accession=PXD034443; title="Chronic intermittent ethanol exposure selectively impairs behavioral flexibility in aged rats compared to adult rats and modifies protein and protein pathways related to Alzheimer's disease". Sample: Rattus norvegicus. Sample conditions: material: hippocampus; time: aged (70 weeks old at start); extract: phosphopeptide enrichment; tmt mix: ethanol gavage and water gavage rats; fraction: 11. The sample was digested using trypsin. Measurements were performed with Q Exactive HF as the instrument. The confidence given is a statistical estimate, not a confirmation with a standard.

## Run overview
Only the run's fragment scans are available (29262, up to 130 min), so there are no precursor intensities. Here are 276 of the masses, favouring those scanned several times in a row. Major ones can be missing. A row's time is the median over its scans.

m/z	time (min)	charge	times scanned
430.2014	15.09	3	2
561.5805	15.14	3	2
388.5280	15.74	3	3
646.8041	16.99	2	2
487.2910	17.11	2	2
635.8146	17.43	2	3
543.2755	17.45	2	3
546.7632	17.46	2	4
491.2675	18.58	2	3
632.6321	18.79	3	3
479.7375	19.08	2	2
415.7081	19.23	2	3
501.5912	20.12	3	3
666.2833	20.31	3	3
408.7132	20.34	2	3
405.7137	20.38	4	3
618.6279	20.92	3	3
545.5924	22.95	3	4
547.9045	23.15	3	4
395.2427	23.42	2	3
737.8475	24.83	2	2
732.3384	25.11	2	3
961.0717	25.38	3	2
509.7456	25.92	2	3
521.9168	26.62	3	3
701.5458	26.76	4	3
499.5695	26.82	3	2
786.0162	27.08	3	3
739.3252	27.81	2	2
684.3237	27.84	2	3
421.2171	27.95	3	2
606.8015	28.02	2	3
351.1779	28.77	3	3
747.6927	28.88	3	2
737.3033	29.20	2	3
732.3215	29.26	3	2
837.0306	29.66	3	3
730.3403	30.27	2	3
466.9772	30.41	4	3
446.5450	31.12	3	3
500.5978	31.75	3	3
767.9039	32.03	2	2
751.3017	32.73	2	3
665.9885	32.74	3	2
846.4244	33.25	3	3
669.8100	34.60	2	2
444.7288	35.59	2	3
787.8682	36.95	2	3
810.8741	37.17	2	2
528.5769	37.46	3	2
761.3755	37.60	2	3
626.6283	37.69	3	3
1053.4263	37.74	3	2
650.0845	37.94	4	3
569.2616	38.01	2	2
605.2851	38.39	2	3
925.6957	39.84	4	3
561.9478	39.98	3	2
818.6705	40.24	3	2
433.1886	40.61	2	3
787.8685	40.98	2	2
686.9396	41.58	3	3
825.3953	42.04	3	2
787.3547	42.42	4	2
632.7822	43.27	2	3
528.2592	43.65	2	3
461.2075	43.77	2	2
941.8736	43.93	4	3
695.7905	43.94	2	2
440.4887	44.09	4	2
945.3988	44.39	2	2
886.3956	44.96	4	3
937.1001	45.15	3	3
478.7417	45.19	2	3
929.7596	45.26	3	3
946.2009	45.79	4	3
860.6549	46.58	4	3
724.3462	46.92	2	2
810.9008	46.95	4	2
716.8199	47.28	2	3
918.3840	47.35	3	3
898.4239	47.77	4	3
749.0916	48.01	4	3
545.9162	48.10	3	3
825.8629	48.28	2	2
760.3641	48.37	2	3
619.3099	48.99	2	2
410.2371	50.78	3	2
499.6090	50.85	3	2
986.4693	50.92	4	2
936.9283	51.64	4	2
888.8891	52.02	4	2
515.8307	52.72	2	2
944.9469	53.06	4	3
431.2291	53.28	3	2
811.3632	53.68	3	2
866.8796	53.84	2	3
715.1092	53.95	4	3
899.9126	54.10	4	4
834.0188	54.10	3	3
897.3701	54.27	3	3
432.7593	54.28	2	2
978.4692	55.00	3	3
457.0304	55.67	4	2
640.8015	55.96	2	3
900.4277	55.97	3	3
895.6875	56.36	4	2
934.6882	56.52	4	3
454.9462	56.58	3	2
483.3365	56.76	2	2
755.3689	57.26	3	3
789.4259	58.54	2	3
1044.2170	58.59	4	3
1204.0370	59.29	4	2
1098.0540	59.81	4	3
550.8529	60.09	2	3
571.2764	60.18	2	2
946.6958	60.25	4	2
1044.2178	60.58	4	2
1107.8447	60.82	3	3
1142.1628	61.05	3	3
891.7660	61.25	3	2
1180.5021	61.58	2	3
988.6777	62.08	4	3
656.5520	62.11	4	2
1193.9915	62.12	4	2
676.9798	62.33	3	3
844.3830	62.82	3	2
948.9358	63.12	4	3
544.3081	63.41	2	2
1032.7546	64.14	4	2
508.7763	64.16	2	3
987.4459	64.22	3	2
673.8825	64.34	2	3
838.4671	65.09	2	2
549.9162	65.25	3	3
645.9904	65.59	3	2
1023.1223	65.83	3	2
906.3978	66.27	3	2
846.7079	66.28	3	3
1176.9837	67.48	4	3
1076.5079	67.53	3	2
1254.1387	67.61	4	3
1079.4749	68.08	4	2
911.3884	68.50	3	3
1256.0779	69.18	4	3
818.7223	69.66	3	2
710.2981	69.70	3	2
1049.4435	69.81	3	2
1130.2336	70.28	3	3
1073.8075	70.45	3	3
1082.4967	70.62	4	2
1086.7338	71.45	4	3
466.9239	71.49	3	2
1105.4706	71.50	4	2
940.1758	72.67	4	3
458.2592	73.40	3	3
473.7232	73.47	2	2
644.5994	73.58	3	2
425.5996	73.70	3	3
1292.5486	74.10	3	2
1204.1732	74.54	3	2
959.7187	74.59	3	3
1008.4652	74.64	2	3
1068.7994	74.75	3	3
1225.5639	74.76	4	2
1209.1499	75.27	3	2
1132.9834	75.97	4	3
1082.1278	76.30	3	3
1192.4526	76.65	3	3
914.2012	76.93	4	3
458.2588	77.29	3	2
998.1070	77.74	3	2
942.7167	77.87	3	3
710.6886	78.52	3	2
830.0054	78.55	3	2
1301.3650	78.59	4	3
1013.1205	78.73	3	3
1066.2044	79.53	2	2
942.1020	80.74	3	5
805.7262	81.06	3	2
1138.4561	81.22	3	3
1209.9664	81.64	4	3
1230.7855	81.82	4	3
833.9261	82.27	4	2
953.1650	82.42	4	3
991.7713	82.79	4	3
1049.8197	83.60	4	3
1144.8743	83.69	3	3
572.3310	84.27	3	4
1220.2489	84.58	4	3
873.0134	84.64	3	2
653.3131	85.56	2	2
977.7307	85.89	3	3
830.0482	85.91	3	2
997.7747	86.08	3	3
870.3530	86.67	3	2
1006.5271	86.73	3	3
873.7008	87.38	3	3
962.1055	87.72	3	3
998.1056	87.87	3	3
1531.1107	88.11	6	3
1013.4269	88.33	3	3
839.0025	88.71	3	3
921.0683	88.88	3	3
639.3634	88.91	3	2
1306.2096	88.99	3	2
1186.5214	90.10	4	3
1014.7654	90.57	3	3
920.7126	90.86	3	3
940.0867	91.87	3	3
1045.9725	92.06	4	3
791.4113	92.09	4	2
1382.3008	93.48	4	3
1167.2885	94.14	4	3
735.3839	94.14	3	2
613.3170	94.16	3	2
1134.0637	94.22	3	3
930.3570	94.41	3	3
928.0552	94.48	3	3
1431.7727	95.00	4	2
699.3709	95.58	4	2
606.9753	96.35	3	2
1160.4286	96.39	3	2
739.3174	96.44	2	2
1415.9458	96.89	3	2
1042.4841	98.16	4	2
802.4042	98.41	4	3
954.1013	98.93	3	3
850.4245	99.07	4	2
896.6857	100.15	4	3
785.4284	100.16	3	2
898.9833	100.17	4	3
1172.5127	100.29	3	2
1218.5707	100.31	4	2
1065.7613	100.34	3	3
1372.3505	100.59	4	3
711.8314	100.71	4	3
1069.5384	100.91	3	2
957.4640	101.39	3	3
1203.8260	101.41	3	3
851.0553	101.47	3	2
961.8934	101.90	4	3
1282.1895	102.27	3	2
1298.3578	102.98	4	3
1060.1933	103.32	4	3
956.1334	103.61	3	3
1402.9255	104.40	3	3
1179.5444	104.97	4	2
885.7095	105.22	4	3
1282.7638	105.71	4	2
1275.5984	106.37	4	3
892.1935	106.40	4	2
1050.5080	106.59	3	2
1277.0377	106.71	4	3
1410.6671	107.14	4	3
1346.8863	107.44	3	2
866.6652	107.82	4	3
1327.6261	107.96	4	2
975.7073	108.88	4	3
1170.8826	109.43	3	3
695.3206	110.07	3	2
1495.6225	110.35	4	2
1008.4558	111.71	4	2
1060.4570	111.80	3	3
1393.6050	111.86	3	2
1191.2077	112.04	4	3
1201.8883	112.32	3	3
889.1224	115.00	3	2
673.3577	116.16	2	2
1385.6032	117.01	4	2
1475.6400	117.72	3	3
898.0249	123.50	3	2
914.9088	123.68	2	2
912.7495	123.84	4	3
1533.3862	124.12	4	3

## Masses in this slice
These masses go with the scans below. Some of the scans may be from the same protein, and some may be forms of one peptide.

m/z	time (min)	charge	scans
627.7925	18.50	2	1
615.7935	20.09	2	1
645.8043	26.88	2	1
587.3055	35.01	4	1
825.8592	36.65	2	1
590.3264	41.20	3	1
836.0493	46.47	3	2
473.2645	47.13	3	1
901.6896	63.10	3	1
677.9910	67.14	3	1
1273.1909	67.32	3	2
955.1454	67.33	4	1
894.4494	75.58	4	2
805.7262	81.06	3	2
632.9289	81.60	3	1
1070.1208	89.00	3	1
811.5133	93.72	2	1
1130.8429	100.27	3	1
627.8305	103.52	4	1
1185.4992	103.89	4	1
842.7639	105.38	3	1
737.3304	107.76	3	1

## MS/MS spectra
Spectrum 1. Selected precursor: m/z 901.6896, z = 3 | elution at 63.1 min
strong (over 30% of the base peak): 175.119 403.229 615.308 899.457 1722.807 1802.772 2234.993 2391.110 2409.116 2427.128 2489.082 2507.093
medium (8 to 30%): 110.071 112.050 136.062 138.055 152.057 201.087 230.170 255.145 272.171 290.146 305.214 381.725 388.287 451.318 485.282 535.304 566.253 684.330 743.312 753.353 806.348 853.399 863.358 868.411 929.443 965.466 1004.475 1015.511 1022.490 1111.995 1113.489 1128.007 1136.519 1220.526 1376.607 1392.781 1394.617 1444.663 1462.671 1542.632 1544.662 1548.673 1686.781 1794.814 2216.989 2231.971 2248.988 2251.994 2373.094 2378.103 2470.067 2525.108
Annotation: y1 +R at 175.119, y2 +D at 290.146, y3 +L at 403.229, y5 +PD at 615.308, b2 +[+304.2071]-TE at 535.304, b4(2+) +AR at 381.725, b5 +S[+79.9663] at 929.443, y6-H3PO4 at 684.330, y8-H3PO4 at 868.411, y9-H3PO4 at 965.466, y10-H3PO4 at 1022.490, y13-H3PO4 at 1394.617, b7-H3PO4 at 1113.489, b10-H3PO4(2+) at 743.312, b11-H3PO4 at 1542.632, intact tag at 305.214
Best match: [+304.2071]-TEARS[+79.9663]S[+79.9663]DEENGPPSS[+79.9663]PDLDR
Confidence: 95%
Other possibilities: -
From: AKT1 substrate 1 (Proline-rich) (Predicted), isoform CRA_e (Akt1s1_predicted, A6JAT0)

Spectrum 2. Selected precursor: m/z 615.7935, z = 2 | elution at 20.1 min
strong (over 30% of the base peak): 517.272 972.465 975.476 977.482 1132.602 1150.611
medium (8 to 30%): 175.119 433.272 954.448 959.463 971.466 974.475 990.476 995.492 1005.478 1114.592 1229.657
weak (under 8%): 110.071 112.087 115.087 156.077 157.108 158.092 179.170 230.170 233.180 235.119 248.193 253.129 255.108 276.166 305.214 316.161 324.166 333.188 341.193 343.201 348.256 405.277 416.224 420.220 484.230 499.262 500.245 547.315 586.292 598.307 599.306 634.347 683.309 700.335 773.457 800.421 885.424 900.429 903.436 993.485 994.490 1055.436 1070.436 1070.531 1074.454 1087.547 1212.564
Annotation: y1 +R at 175.119, y2 +T at 276.166, y3 +G at 333.188, y4 +S at 420.220, y5 +P at 517.272, b1 +[+304.2071]-Q at 433.272, b2 +N at 547.315, y1-H2O at 157.108, y1-NH3 at 158.092, y3-NH3 at 316.161, y5-H2O at 499.262, y5-NH3 at 500.245, y6-H3PO4 at 586.292, y7-H3PO4 at 700.335, b5-H3PO4 at 800.421, a1 at 405.277, immonium R-NH3 at 112.087, intact tag at 305.214
Best match: [+304.2071]-QNS[+79.9663]PSGTR
Confidence: 99%
Other possibilities: -
From: Pericentrin (Pcnt, A0ABK0LT86)

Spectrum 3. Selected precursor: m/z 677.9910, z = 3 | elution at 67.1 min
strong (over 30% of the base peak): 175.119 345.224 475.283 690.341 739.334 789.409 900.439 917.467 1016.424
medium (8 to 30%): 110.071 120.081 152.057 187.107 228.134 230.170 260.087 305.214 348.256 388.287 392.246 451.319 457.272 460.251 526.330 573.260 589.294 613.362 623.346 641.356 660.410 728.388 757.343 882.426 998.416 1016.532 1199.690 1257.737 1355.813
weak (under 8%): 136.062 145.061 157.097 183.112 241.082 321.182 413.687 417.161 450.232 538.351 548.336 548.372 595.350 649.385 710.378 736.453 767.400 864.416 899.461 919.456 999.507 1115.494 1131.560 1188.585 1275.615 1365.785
Annotation: y1 +R at 175.119, y3 +AV at 345.224, y4 +D at 460.251, y5 +E at 589.294, y6 +T at 690.341, y7 +V at 789.409, y8 +Q at 917.467, y9 +V at 1016.532, y10 +D at 1131.560, y11 +G at 1188.585, y12 +S at 1275.615, b1 +[+304.2071]-S at 392.246, b2 +T[+79.9663] at 573.260, b4 +PS at 757.343, b7 +SGD at 1016.424, b8 +V at 1115.494, y8-H2O at 899.461, y8-NH3 at 900.439, y8-H2O(2+) at 450.232, y9-NH3 at 999.507, b2-H3PO4 at 475.283, b4-H2O at 739.334, b7-H2O at 998.416, SG internal at 145.061, VQ internal at 228.134, SGD internal at 260.087, TEDA internal at 417.161, intact tag at 305.214
Best match: [+304.2071]-ST[+79.9663]PSSGDVQVTEDAVR
Confidence: 95%
Other possibilities: -
From: General transcription factor IIF subunit 1 (Gtf2f1, Q6AY96)

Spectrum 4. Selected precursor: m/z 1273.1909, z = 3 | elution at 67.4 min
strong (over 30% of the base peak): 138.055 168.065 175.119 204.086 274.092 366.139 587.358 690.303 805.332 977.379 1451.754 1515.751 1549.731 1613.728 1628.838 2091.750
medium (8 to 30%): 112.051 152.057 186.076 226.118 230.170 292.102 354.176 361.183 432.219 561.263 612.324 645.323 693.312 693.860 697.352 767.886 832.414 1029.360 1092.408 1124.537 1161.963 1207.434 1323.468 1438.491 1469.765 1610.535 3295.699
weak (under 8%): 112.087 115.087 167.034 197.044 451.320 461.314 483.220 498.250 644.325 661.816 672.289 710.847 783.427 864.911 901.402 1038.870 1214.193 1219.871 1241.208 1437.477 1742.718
Annotation: y1 +R at 175.119, y3 +AD at 361.183, y4 +A at 432.219, y5 +E at 561.263, y6 +E at 690.303, y7 +D at 805.332, y9 +GD at 977.379, y10 +D at 1092.408, y11 +D at 1207.434, y13 +DD at 1437.477, y19 at 2091.750, b1 +[+304.2071]-R at 461.314, b7(2+) at 498.250, b8 +E at 1124.537, b10(2+) +M[+15.9949]N at 693.312, b12 +VE at 1613.728, y6-H2O at 672.289, b3-H3PO4 at 587.358, b10-H3PO4(2+) at 644.325, b11-H3PO4(2+) at 693.860, b12-H3PO4 at 1515.751, b12-CH4SO at 1549.731, b13-H3PO4 at 1628.838, PQ internal at 226.118, PQQ internal at 354.176, PQQE internal at 483.220, immonium R-NH3 at 112.087
Best match: [+304.2071]-RGS[+79.9663]PGGVEM[+15.9949]NVELPQQEGDDDDDGDDEEAADR
Confidence: 99%
Other possibilities: -
From: BLOC-1-related complex subunit 6 (Borcs6, Q66H43)

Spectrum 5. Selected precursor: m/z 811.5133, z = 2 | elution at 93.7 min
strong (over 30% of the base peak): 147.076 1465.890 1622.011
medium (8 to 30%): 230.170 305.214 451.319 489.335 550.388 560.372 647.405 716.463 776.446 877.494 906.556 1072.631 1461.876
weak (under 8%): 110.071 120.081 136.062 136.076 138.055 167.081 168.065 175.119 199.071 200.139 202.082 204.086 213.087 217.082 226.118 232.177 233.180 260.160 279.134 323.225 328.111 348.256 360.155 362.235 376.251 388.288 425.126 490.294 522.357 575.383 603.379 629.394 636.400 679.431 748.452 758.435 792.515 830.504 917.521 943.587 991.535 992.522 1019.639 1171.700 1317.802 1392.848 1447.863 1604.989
Annotation: y1 +K[+304.2071] at 451.319, y2 +V at 550.388, y3 +E at 679.431, y4 +L at 792.515, y5 +N at 906.556, y6 +L at 1019.639, b1 +[+304.2071]-G at 362.235, b2 +Q at 490.294, b3 +I at 603.379, b4 +L at 716.463, b5 +N at 830.504, b6 +L at 943.587, b7 +E at 1072.631, b8 +V at 1171.700, a3 at 575.383, parent at 1622.011, intact tag at 305.214
Best match: [+304.2071]-GQILNLEVK[+304.2071]
Confidence: 99%
Other possibilities: -
From: ATP synthase peripheral stalk subunit OSCP, mitochondrial (Atp5po, Q06647)

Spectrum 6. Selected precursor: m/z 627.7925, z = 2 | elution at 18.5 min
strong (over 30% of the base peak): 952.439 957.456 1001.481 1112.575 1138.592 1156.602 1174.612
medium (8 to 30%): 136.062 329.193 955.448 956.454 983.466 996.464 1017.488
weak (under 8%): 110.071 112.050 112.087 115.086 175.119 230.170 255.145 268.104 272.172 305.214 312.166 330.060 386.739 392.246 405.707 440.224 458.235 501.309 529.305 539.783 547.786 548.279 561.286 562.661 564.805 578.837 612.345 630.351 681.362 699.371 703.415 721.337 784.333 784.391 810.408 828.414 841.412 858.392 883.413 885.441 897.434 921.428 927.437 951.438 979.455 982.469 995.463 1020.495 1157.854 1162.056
Annotation: y1 +R at 175.119, y2 +P at 272.172, y3 +G at 329.193, y4 +E at 458.235, b1 +[+304.2071]-S at 392.246, b2 +H at 529.305, b3 +T at 630.351, y2-NH3 at 255.145, y3-NH3 at 312.166, y4-H2O at 440.224, b3-H2O at 612.345, b4-H3PO4 at 699.371, b5-H3PO4 at 828.414, b6-H3PO4 at 885.441, a2 at 501.309, immonium H at 110.071, immonium R-NH3 at 112.087, intact tag at 305.214
Best match: [+304.2071]-SHTS[+79.9663]EGPR
Confidence: 90%
Other possibilities: -
From: Protein NDRG1 (Ndrg1, Q6JE36)

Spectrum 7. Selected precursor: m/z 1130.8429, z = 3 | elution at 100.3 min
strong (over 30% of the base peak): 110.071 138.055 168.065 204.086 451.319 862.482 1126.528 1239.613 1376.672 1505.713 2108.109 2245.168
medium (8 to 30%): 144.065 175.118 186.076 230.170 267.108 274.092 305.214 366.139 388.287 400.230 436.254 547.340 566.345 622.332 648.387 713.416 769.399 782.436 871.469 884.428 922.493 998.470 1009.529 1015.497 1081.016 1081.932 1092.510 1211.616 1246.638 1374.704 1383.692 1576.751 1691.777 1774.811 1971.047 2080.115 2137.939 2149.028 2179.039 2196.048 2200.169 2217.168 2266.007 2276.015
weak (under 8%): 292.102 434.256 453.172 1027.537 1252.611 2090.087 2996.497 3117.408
Annotation: y1 +K[+304.2071] at 451.319, y2 +D at 566.345, y3 +F at 713.416, b1 +[+304.2071]-M at 436.254, b2 +W at 622.332, b3 +F at 769.399, b4 +D at 884.428, b5 +N at 998.470, b6 +Q at 1126.528, b7 +I at 1239.613, b8 +H at 1376.672, b9 +E at 1505.713, b10 +A at 1576.751, b11 +D at 1691.777, b15 at 2137.939, b16 +Q at 2266.007, y4-H3PO4 at 782.436, y7-H3PO4 at 1027.537, b12-H2O at 1774.811, a7 at 1211.616, HEAD internal at 453.172, immonium H at 110.071, intact tag at 305.214
Best match: [+304.2071]-MWFDNQIHEADTTEDQSGTS[+79.9663]FDK[+304.2071]
Confidence: 80%
Other possibilities: [+304.2071]-MWFDNQIHEADTTEDQS[+79.9663]GTSFDK[+304.2071] (prob. 10%); [+304.2071]-MWFDNQIHEADTTEDQSGT[+79.9663]SFDK[+304.2071] (prob. 10%)
Positional isomers that this scan does not fully resolve.
From: Sodium/potassium-transporting ATPase subunit alpha-3 (Atp1a3, P06687)

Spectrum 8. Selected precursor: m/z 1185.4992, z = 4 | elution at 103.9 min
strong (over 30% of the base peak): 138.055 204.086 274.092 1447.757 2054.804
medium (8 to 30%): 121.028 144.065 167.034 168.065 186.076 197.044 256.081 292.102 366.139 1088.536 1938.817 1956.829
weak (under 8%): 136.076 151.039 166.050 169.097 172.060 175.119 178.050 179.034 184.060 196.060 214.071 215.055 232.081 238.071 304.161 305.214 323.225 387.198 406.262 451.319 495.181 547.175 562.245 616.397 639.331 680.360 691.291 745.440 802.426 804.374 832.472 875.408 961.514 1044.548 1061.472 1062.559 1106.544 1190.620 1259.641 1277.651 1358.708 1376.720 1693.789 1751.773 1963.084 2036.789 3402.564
Annotation: y1 +R at 175.119, b1 +[+304.2071]-T at 406.262, b3 +LP at 616.397, b4 +E at 745.440, b9 at 1190.620, b10 +S at 1277.651, b11 +V at 1376.720, b10-H2O at 1259.641, b11-H2O at 1358.708, intact tag at 305.214
Best match: [+304.2071]-TLPEGAETSSVC[+57.0215]EISSHVC[+57.0215]ES[+79.9663]FFMS[+79.9663]PENTQEC[+57.0215]EQPIR selected as M+2
Confidence: 10%
Other possibilities: [+304.2071]-TLPEGAETSSVC[+57.0215]EISS[+79.9663]HVC[+57.0215]ESFFMS[+79.9663]PENTQEC[+57.0215]EQPIR selected as M+2 (prob. 10%); [+304.2071]-TLPEGAETSSVC[+57.0215]EIS[+79.9663]SHVC[+57.0215]ESFFMS[+79.9663]PENTQEC[+57.0215]EQPIR selected as M+2 (prob. 10%); [+304.2071]-TLPEGAETSSVC[+57.0215]EISSHVC[+57.0215]ESFFMS[+79.9663]PENT[+79.9663]QEC[+57.0215]EQPIR selected as M+2 (prob. 10%)
Positional isomers that this scan does not fully resolve.
From: Pericentrin (Pcnt, A0ABK0LT86), if the peptide is right

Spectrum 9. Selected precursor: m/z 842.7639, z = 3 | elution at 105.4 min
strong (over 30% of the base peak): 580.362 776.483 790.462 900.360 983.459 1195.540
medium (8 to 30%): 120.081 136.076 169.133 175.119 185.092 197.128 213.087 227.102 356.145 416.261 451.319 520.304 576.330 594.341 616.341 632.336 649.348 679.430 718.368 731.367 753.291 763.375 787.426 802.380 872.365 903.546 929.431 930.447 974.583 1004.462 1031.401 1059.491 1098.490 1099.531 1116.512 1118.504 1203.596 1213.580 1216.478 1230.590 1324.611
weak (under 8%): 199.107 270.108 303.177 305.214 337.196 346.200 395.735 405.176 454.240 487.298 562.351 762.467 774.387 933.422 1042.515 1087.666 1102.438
Annotation: y1 +R at 175.119, y2 +Q at 303.177, y3 +L at 416.261, y4 +A at 487.298, y5 +E at 616.341, y6 +D at 731.367, b3 +[+304.2071]-TTS at 594.341, b5 +PV at 790.462, b6 +I at 903.546, b7 +A at 974.583, b8 +L at 1087.666, y8-H3PO4 at 929.431, y9-H3PO4 at 1042.515, y10-H3PO4 at 1099.531, y11-H3PO4 at 1213.580, b3-H2O at 576.330, a5 at 762.467, intact tag at 305.214
Best match: [+304.2071]-TTSPVIALQNGLS[+79.9663]EDEALQR
Confidence: 99%
Other possibilities: -
From: AN1-type zinc finger protein 2B (Zfand2b, Q4KLG9)

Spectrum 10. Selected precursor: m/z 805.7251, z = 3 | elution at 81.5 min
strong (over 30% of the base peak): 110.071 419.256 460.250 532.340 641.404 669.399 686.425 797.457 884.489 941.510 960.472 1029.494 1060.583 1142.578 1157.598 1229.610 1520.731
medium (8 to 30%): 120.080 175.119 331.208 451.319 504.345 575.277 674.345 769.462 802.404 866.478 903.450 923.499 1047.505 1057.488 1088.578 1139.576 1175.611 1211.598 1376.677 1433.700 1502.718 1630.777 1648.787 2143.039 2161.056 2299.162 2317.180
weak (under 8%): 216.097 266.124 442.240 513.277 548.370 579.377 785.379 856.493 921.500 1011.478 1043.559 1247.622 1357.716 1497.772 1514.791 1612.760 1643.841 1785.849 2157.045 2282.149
Annotation: y1 +R at 175.119, y3 +GV at 331.208, y4 +E at 460.250, y5 +D at 575.277, y6 +V at 674.345, y7 +Q at 802.404, y8 +T at 903.450, y9 +G at 960.472, b1 +[+304.2071]-N at 419.256, b2 +L at 532.340, b3 +H at 669.399, b4 +Q at 797.457, b5 +S at 884.489, b6 +G at 941.510, b7 +F at 1088.578, b8 +S at 1175.611, y4-H2O at 442.240, y7-NH3 at 785.379, y10-H3PO4 at 1029.494, y11-H3PO4 at 1142.578, y12-H3PO4 at 1229.610, y13-H3PO4 at 1376.677, y14-H3PO4 at 1433.700, y15-H3PO4 at 1520.731, y16-H3PO4 at 1648.787, y17-H3PO4 at 1785.849, b5-H2O at 866.478, b6-H2O at 923.499, b8-H2O at 1157.598, b10-H3PO4 at 1357.716, b13-H3PO4 at 1643.841, a2 at 504.345, a3 at 641.404, a4 at 769.462, a5 at 856.493, a7 at 1060.583, QS internal at 216.097, HQ internal at 266.124, immonium H at 110.071, immonium F at 120.080
Best match: [+304.2071]-NLHQSGFSLS[+79.9663]GTQVDEGVR
Confidence: 99%
Other possibilities: -
From: Dihydropyrimidinase-related protein 3 (Dpysl3, Q62952)

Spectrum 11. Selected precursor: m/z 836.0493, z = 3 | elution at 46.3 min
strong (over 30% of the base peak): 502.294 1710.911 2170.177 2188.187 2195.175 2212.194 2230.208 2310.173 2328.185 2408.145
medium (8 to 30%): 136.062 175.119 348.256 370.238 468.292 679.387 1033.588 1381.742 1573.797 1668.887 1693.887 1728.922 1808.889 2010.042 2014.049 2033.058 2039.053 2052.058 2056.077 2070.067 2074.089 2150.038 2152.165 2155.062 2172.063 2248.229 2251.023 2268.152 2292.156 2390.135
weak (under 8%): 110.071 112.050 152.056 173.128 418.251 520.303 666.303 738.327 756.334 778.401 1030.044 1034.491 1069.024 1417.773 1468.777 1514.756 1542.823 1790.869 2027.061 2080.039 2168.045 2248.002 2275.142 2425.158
Annotation: y1 +R at 175.119, y4 +PPV at 468.292, y6 +PN at 679.387, y7(2+) +R at 418.251, y9 +PT at 1033.588, y13 at 1514.756, y17-H3PO4 at 1808.889, b3-H3PO4 at 502.294
Best match: [+304.2071]-GGT[+79.9663]PAGS[+79.9663]TRGS[+79.9663]PTRPNPPVR
Confidence: 65%
Other possibilities: [+304.2071]-GGT[+79.9663]PAGST[+79.9663]RGS[+79.9663]PTRPNPPVR (prob. 15%)
Positional isomers that this scan does not fully resolve.
From: Dihydropyrimidinase-related protein 3 (Dpysl3, Q62952), if the peptide is right

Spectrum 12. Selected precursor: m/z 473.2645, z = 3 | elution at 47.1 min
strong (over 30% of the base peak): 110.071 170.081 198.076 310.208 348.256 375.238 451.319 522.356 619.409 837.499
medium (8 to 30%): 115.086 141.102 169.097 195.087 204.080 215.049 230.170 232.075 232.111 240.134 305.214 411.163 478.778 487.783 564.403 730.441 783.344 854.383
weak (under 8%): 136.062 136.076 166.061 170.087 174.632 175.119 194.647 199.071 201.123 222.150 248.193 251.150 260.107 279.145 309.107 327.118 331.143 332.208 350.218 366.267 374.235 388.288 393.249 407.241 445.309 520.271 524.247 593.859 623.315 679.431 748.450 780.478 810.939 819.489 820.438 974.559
Annotation: y1 +K[+304.2071] at 451.319, y2 +L at 564.403, y3 +D at 679.431, y4 +T at 780.478, y5 +G at 837.499, y6 +H at 974.559, y6(2+) at 487.783, y8(2+) +VI at 593.859, b2 +AC[+57.0215] at 232.075, b3 +V at 331.143, b8 at 854.383, y5-H2O at 819.489, y6-H2O(2+) at 478.778, a2 at 204.080, VIH internal at 350.218, VIHG internal at 407.241, HGTD internal at 411.163, immonium H at 110.071, intact tag at 305.214
Best match: AC[+57.0215]VIHGTDLK[+304.2071]
Confidence: 99%
Other possibilities: -
From: Sodium/potassium-transporting ATPase subunit alpha-3 (Atp1a3, P06687)

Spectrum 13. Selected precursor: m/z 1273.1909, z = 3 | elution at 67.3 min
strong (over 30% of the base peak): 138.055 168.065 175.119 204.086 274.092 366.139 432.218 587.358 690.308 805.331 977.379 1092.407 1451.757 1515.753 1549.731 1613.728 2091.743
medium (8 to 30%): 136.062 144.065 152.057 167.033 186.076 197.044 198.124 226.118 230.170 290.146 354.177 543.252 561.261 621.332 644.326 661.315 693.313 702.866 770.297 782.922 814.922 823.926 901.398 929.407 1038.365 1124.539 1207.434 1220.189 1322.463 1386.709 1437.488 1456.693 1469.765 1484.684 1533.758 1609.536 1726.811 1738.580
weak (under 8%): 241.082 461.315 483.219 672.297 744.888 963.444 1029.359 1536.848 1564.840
Same precursor as scan 4 and at about the same time. Shared peaks include scan 4's y5, y6, y7, y9, y10, y11, y13 and y19.
Annotation: y1 +R at 175.119, y2 +D at 290.146, y4 +AA at 432.218, y5 +E at 561.261, y6 +E at 690.308, y7 +D at 805.331, y9 +GD at 977.379, y10 +D at 1092.407, y11 +D at 1207.434, y12 +D at 1322.463, y13 +D at 1437.488, y15 +GD at 1609.536, y16 +E at 1738.580, y19 +PQQ at 2091.743, b1 +[+304.2071]-R at 461.315, b8 at 1124.539, b10(2+) +M[+15.9949]N at 693.313, b11 +V at 1484.684, b12 +E at 1613.728, b13 +L at 1726.811, y5-H2O at 543.252, y6-H2O at 672.297, b3-H3PO4 at 587.358, b10-H3PO4(2+) at 644.326, b11-H3PO4 at 1386.709, b12-H3PO4 at 1515.753, b12-CH4SO at 1549.731, b13-H3PO4(2+) at 814.922, a11 at 1456.693, PQ-CO internal at 198.124, PQ internal at 226.118, PQQ internal at 354.177, PQQE internal at 483.219
Best match: [+304.2071]-RGS[+79.9663]PGGVEM[+15.9949]NVELPQQEGDDDDDGDDEEAADR
Confidence: 99%
Other possibilities: -
From: BLOC-1-related complex subunit 6 (Borcs6, Q66H43)

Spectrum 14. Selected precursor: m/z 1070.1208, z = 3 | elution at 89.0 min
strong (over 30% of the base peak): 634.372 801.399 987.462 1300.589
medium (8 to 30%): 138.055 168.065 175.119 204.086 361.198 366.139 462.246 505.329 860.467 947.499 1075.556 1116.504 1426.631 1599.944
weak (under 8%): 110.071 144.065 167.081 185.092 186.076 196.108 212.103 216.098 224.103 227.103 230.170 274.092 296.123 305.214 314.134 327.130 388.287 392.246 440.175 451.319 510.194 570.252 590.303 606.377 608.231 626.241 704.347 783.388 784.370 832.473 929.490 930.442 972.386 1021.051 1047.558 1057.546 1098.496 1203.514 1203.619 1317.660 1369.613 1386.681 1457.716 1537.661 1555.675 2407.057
Annotation: y1 +R at 175.119, y2 +W at 361.198, y3 +T at 462.246, y4 +Q at 590.303, y5 +N at 704.347, y6 +P at 801.399, y7 +E at 930.442, y8 +G at 987.462, y9 +E at 1116.504, y11 +PS at 1300.589, b1 +[+304.2071]-S at 392.246, b2 +L at 505.329, b3 +E at 634.372, b5 +PE at 860.467, b6 +S at 947.499, b7 +Q at 1075.556, b8 +Q at 1203.619, b9 +N at 1317.660, y6-H2O at 783.388, y6-NH3 at 784.370, y9-H2O at 1098.496, y12-H3PO4 at 1369.613, y13-H3PO4 at 1426.631, b6-H2O at 929.490, b7-H2O at 1057.546, b10-H3PO4 at 1386.681, b11-H3PO4 at 1457.716, a3 at 606.377, a5 at 832.473, a7 at 1047.558, PS-H2O internal at 167.081, PS internal at 185.092, PN internal at 212.103, SQ internal at 216.098, EP internal at 227.103, PES-H2O internal at 296.123, PES internal at 314.134, PESQQ internal at 570.252, intact tag at 305.214
Best match: [+304.2071]-SLEPESQQNS[+79.9663]AEGS[+79.9663]PSEGEPNQTWR
Confidence: 99%
Other possibilities: -
From: HID1 domain containing (Hid1, D4A0C3)

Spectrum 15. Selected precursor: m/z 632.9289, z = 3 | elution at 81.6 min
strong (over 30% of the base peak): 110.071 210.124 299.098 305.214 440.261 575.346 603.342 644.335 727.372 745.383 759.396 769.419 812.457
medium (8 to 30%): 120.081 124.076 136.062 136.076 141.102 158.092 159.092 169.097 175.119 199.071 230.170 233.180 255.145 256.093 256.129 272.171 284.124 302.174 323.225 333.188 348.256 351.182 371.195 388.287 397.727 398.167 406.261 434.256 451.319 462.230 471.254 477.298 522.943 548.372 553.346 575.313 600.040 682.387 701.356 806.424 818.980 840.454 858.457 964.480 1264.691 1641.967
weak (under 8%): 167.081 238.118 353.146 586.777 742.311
Annotation: y1 +R at 175.119, y3 +GT at 333.188, y4 +E at 462.230, y5 +L at 575.313, y6 +S[+79.9663] at 742.311, b1 +[+304.2071]-T at 406.261, b2 +A at 477.298, y1-NH3 at 158.092, y6-H3PO4 at 644.335, y7-H3PO4 at 745.383, b4-H3PO4 at 603.342, intact tag at 305.214
Best match: [+304.2071]-TAS[+79.9663]GSS[+79.9663]VTS[+79.9663]LEGTR
Confidence: 55%
Other possibilities: [+304.2071]-TAS[+79.9663]GS[+79.9663]SVTS[+79.9663]LEGTR (prob. 40%)
Positional isomers that this scan does not fully resolve.
From: Protein NDRG1 (Ndrg1, Q6JE36)

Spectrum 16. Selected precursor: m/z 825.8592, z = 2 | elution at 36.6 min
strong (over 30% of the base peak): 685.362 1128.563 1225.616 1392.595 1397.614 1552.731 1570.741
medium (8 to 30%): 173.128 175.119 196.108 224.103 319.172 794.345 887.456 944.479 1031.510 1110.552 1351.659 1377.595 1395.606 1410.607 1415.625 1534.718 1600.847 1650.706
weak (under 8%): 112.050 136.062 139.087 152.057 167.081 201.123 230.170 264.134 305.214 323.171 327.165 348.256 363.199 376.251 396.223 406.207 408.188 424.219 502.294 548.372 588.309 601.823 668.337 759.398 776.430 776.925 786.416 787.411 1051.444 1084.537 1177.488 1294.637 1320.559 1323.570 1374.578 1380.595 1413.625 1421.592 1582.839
Annotation: y1 +R at 175.119, y3 +GS at 319.172, y8 at 794.345, y10 +QE at 1051.444, b1 +[+304.2071]-A at 376.251, y12-H3PO4 at 1177.488, b3-H3PO4 at 502.294, b5-H3PO4 at 759.398, b7-H3PO4 at 887.456, a1 at 348.256, parent at 1650.706, intact tag at 305.214
Best match: [+304.2071]-AGS[+79.9663]QEGASMEGSR
Confidence: 85%
Other possibilities: -
From: HID1 domain containing (Hid1, D4A0C3)

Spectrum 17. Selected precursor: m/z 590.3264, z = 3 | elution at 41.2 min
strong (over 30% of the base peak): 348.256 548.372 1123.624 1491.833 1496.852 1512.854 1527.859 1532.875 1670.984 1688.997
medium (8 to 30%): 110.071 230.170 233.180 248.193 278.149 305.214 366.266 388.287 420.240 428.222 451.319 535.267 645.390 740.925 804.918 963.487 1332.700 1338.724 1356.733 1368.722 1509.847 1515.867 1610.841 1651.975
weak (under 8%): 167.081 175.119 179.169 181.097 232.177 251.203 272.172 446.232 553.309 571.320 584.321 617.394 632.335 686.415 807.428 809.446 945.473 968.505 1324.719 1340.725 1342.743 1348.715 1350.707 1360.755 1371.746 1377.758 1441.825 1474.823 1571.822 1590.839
Annotation: y1 +K[+304.2071] at 451.319, y2 +P at 548.372, b1 +[+304.2071]-D at 420.240, b2 +D at 535.267, y3-H3PO4 at 617.394, y6-NH3 at 1332.700, b5-H3PO4 at 1123.624, parent-H2O(3+) at 584.321, intact tag at 305.214
Best match: [+304.2071]-DDK[+304.2071]SS[+79.9663]PK[+304.2071]
Confidence: 80%
Other possibilities: [+304.2071]-DDK[+304.2071]S[+79.9663]SPK[+304.2071] (prob. 15%)
Positional isomers that this scan does not fully resolve.
From: Sodium/potassium-transporting ATPase subunit alpha-3 (Atp1a3, P06687)

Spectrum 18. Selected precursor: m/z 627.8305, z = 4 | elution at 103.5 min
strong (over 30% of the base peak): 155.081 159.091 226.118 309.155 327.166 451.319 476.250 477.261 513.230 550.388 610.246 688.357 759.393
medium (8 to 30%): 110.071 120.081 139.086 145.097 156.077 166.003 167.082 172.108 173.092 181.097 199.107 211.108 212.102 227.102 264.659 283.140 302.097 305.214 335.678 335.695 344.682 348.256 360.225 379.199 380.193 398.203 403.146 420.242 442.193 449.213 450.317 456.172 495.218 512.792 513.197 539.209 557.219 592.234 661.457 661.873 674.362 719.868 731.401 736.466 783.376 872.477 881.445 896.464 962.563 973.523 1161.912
Annotation: y1 +K[+304.2071] at 451.319, y2 +V at 550.388, y3 +W at 736.466, y5 +PE at 962.563, y9(2+) at 719.868, b1 +[+304.2071]-D at 420.242, b2 +G at 477.261, b4 +PN at 688.357, b5 +A at 759.393, b6 +L at 872.477, b7 +T at 973.523, y3-NH3(2+) at 360.225, a5 at 731.401, PNA internal at 283.140, immonium W at 159.091, intact tag at 305.214
Best match: [+304.2071]-DGPNALTPPPTT[+79.9663]PEWVK[+304.2071]
Confidence: 65%
Other possibilities: [+304.2071]-DGPNALTPPPT[+79.9663]TPEWVK[+304.2071] (prob. 30%)
Positional isomers that this scan does not fully resolve.
From: Sodium/potassium-transporting ATPase subunit alpha-3 (Atp1a3, P06687) (or a close relative)

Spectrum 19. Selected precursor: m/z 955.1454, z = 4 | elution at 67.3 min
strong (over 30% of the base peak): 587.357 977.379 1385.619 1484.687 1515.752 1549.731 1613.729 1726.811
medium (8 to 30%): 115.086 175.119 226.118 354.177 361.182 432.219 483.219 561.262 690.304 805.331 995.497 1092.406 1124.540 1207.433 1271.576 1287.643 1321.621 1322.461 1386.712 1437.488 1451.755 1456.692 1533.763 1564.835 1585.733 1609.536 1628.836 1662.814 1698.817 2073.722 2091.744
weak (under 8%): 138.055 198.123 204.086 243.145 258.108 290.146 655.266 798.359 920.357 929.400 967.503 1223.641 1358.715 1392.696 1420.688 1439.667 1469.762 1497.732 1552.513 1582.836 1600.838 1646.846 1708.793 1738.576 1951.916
The same neutral mass as scan 4, in a different charge state and at about the same time. Shared peaks include scan 4's y5, y6, y7, y9, y10, y11, y13 and y19.
Annotation: y1 +R at 175.119, y2 +D at 290.146, y3 +A at 361.182, y4 +A at 432.219, y5 +E at 561.262, y6 +E at 690.304, y7 +D at 805.331, y8 +D at 920.357, y9 +G at 977.379, y10 +D at 1092.406, y11 +D at 1207.433, y12 +D at 1322.461, y13 +D at 1437.488, y14 +D at 1552.513, y15 +G at 1609.536, y16 +E at 1738.576, y19 +PQQ at 2091.744, b7 at 995.497, b8 +E at 1124.540, b9 +M[+15.9949] at 1271.576, b10 +N at 1385.619, b11 +V at 1484.687, b12 +E at 1613.729, b13 +L at 1726.811, b15 +PQ at 1951.916, y19-H2O at 2073.722, b3-H3PO4 at 587.357, b10-H3PO4 at 1287.643, b10-CH4SO at 1321.621, b11-H3PO4 at 1386.712, b11-CH4SO at 1420.688, b12-H3PO4 at 1515.752, b12-CH4SO at 1549.731, b12-H2O(2+) at 798.359, b13-H3PO4 at 1628.836, b13-CH4SO at 1662.814, b13-H2O at 1708.793, a7 at 967.503, a11 at 1456.692, a12 at 1585.733, a13 at 1698.817, PQ-CO internal at 198.123, PQ internal at 226.118, QE internal at 258.108, PQQ internal at 354.177, PQQE internal at 483.219, PQQEGD internal at 655.266
Best match: [+304.2071]-RGS[+79.9663]PGGVEM[+15.9949]NVELPQQEGDDDDDGDDEEAADR
Confidence: 99%
Other possibilities: -
From: BLOC-1-related complex subunit 6 (Borcs6, Q66H43)

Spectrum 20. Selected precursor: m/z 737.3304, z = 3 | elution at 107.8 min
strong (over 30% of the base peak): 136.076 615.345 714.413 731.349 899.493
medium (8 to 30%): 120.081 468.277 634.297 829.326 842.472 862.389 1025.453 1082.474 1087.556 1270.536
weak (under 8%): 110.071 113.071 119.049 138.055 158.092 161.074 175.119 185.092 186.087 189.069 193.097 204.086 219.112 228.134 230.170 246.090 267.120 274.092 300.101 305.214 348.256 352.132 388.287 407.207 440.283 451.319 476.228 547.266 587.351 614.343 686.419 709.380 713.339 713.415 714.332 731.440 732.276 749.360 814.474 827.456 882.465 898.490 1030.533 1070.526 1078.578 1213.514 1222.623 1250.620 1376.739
Annotation: y1 +R at 175.119, y3 +MT at 407.207, y6 +SAS[+79.9663] at 732.276, y7 +P at 829.326, b1 +[+304.2071]-Y at 468.277, b2 +F at 615.345, b3 +V at 714.413, b4 +Q at 842.472, b5 +G at 899.493, b6 +M at 1030.533, b7 +G at 1087.556, b8 +Y at 1250.620, y1-NH3 at 158.092, y4-H3PO4 at 476.228, y5-H3PO4 at 547.266, y6-H3PO4 at 634.297, y7-H3PO4 at 731.349, y8-H3PO4 at 862.389, y9-H3PO4 at 1025.453, y10-H3PO4 at 1082.474, y11-H3PO4 at 1213.514, y12-H3PO4 at 1270.536, b5-NH3 at 882.465, b7-NH3 at 1070.526, a1 at 440.283, a2 at 587.351, a3 at 686.419, a4 at 814.474, a8 at 1222.623, GM-CO internal at 161.074, PS internal at 185.092, QG internal at 186.087, GM internal at 189.069, VQ internal at 228.134, GMG internal at 246.090, MGY internal at 352.132, immonium F at 120.081, immonium Y at 136.076, intact tag at 305.214
Best match: [+304.2071]-YFVQGMGYMPSAS[+79.9663]MTR
Confidence: 95%
Other possibilities: -
From: Protein NDRG1 (Ndrg1, Q6JE36)

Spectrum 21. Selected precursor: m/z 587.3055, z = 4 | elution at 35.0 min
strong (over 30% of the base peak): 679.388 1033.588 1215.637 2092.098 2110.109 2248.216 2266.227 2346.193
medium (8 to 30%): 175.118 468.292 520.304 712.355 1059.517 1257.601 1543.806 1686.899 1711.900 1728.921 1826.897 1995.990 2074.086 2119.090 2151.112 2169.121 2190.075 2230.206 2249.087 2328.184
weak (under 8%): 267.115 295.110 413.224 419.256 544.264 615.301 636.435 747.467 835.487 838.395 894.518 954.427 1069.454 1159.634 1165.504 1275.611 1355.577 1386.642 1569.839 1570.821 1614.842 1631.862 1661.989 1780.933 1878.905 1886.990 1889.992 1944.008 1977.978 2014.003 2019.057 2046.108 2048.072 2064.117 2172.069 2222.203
Annotation: y1 +R at 175.118, y4 +PPV at 468.292, y6 +PN at 679.388, y7 +R at 835.487, y9 +PT at 1033.588, y11 +GS[+79.9663] at 1257.601, y17 at 1826.897, b2 +[+304.2071]-GG at 419.256, b3 +T at 520.304, b16 at 1878.905, b19 +PPV at 2172.069, y11-H3PO4 at 1159.634, y16-H3PO4 at 1631.862, y17-H3PO4 at 1728.921, y19-H3PO4 at 1886.990, b11-H3PO4 at 1215.637, b14-H3PO4 at 1569.839, b16-H3PO4 at 1780.933, parent at 2346.193
Best match: [+304.2071]-GGTPAGSTRGS[+79.9663]PTRPNPPVR
Confidence: 95%
Other possibilities: -
From: Dihydropyrimidinase-related protein 3 (Dpysl3, Q62952)

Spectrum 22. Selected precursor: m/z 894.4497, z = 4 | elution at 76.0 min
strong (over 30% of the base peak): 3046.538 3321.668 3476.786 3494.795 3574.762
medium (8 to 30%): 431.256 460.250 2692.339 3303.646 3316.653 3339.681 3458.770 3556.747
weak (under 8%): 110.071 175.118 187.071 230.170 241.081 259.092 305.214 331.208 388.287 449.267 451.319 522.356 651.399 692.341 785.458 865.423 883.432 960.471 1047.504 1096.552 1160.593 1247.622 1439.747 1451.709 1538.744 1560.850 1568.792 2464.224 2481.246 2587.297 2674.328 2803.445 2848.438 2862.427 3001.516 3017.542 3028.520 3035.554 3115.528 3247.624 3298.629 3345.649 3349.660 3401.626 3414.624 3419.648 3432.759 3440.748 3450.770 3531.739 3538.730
Against scan 10, the neutral mass is about 1159.62 Da heavier. Shared peaks include scan 10's y1, y3, y4 and y9.
Annotation: y1 +R at 175.118, y3 +GV at 331.208, y4 +E at 460.250, y9 at 960.471, y10 +S at 1047.504, y11 +L at 1160.593, y12 +S at 1247.622, y14 +GF at 1451.709, y15 +S at 1538.744, y23 at 2481.246, y25 +PN at 2692.339, y26 +R at 2848.438, b2 +[+304.2071]-GS at 449.267, b5 +PT[+79.9663]R at 883.432, b26 at 3115.528, y23-NH3 at 2464.224, y25-H2O at 2674.328, y28-H3PO4 at 3028.520, b2-H2O at 431.256, b5-H3PO4 at 785.458, b5-H2O at 865.423, b12-H3PO4 at 1560.850, b24-H3PO4 at 2803.445, b26-H3PO4 at 3017.542, parent at 3574.762, immonium H at 110.071, intact tag at 305.214
Best match: [+304.2071]-GSPT[+79.9663]RPNPPVRN[+0.9840]LHQSGFSLSGTQVDEGVR
Confidence: 85%
Other possibilities: -
From: Dihydropyrimidinase-related protein 3 (Dpysl3, Q62952)

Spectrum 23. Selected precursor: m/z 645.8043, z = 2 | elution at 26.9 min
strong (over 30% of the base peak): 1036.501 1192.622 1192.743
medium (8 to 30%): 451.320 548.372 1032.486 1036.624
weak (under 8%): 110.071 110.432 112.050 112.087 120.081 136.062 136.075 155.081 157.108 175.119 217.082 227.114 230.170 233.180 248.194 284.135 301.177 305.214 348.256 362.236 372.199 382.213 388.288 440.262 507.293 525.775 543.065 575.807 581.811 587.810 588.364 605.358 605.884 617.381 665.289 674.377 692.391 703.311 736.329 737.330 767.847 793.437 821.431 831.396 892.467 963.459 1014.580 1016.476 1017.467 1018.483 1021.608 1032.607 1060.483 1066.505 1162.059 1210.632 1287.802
Annotation: y1 +R at 175.119, b1 +[+304.2071]-G at 362.236, b4 +SGV at 605.358, b5 +S at 692.391, b6 +E at 821.431, b7 +A at 892.467, y1-H2O at 157.108, y4-H3PO4 at 372.199, y9-H3PO4 at 831.396, b5-H2O at 674.377, a6 at 793.437, immonium R-NH3 at 112.087, intact tag at 305.214
Best match: [+304.2071]-GSGVSEAGS[+79.9663]R
Confidence: 90%
Other possibilities: -
From: Shisa family member 6 (Shisa6, A0A8I6AEE6)

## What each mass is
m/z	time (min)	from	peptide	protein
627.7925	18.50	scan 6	[+304.2071]-SHTS[+79.9663]EGPR	Ndrg1
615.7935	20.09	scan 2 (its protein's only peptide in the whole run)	[+304.2071]-QNS[+79.9663]PSGTR	Pcnt (rests on one peptide)
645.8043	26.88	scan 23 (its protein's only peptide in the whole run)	[+304.2071]-GSGVSEAGS[+79.9663]R	Shisa6 (rests on one peptide)
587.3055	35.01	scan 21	[+304.2071]-GGTPAGSTRGS[+79.9663]PTRPNPPVR	Dpysl3
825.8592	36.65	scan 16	[+304.2071]-AGS[+79.9663]QEGASMEGSR	Hid1
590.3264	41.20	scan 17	[+304.2071]-DDK[+304.2071]SS[+79.9663]PK[+304.2071] (site uncertain)	Atp1a3
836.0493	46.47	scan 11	[+304.2071]-GGT[+79.9663]PAGS[+79.9663]TRGS[+79.9663]PTRPNPPVR (uncertain)	Dpysl3, if the peptide is right
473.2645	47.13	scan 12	AC[+57.0215]VIHGTDLK[+304.2071]	Atp1a3
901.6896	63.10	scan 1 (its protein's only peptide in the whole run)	[+304.2071]-TEARS[+79.9663]S[+79.9663]DEENGPPSS[+79.9663]PDLDR	AKT1 substrate 1 (Proline-rich) (Predicted), isoform CRA_e (A6JAT0) (rests on one peptide)
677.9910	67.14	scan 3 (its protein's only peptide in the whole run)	[+304.2071]-ST[+79.9663]PSSGDVQVTEDAVR	Gtf2f1 (rests on one peptide)
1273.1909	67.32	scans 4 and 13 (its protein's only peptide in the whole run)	[+304.2071]-RGS[+79.9663]PGGVEM[+15.9949]NVELPQQEGDDDDDGDDEEAADR	Borcs6 (rests on one peptide)
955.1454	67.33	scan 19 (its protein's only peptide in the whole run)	[+304.2071]-RGS[+79.9663]PGGVEM[+15.9949]NVELPQQEGDDDDDGDDEEAADR	Borcs6 (rests on one peptide)
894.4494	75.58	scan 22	[+304.2071]-GSPT[+79.9663]RPNPPVRN[+0.9840]LHQSGFSLSGTQVDEGVR	Dpysl3
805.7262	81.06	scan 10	[+304.2071]-NLHQSGFSLS[+79.9663]GTQVDEGVR	Dpysl3
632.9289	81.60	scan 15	[+304.2071]-TAS[+79.9663]GSS[+79.9663]VTS[+79.9663]LEGTR (site uncertain)	Ndrg1
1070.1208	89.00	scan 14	[+304.2071]-SLEPESQQNS[+79.9663]AEGS[+79.9663]PSEGEPNQTWR	Hid1
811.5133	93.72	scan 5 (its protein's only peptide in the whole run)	[+304.2071]-GQILNLEVK[+304.2071]	Atp5po (rests on one peptide)
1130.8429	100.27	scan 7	[+304.2071]-MWFDNQIHEADTTEDQSGTS[+79.9663]FDK[+304.2071] (site uncertain)	Atp1a3
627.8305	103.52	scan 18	[+304.2071]-DGPNALTPPPTT[+79.9663]PEWVK[+304.2071] (site uncertain)	Atp1a3 (or a close relative)
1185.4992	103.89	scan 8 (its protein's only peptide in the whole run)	[+304.2071]-TLPEGAETSSVC[+57.0215]EISSHVC[+57.0215]ES[+79.9663]FFMS[+79.9663]PENTQEC[+57.0215]EQPIR selected as M+2 (only a guess)	Pcnt, if the peptide is right (rests on one peptide)
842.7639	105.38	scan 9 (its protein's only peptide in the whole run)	[+304.2071]-TTSPVIALQNGLS[+79.9663]EDEALQR	Zfand2b (rests on one peptide)
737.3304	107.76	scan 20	[+304.2071]-YFVQGMGYMPSAS[+79.9663]MTR	Ndrg1

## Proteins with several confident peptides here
- Scans 6, 15 and 20: 3 peptides of Protein NDRG1 (Ndrg1, Q6JE36). These scans cover residues 307-322, 328-341 and 344-351 of its 394 residues.
- Scans 7, 12, 17 and 18: 4 peptides of Sodium/potassium-transporting ATPase subunit alpha-3 (Atp1a3, P06687). These scans cover residues 6-12, 65-81, 381-403 and 652-661 of its 1013 residues. 1 of the peptides could also come from a close relative.
- Scans 10, 21 and 22: 3 peptides of Dihydropyrimidinase-related protein 3 (Dpysl3, Q62952). These scans cover residues 512-550 of its 570 residues. Scan 11 may belong here too.
- Scans 14 and 16: 2 peptides of HID1 domain containing (Hid1, D4A0C3). These scans cover residues 591-603 and 640-664 of its 788 residues.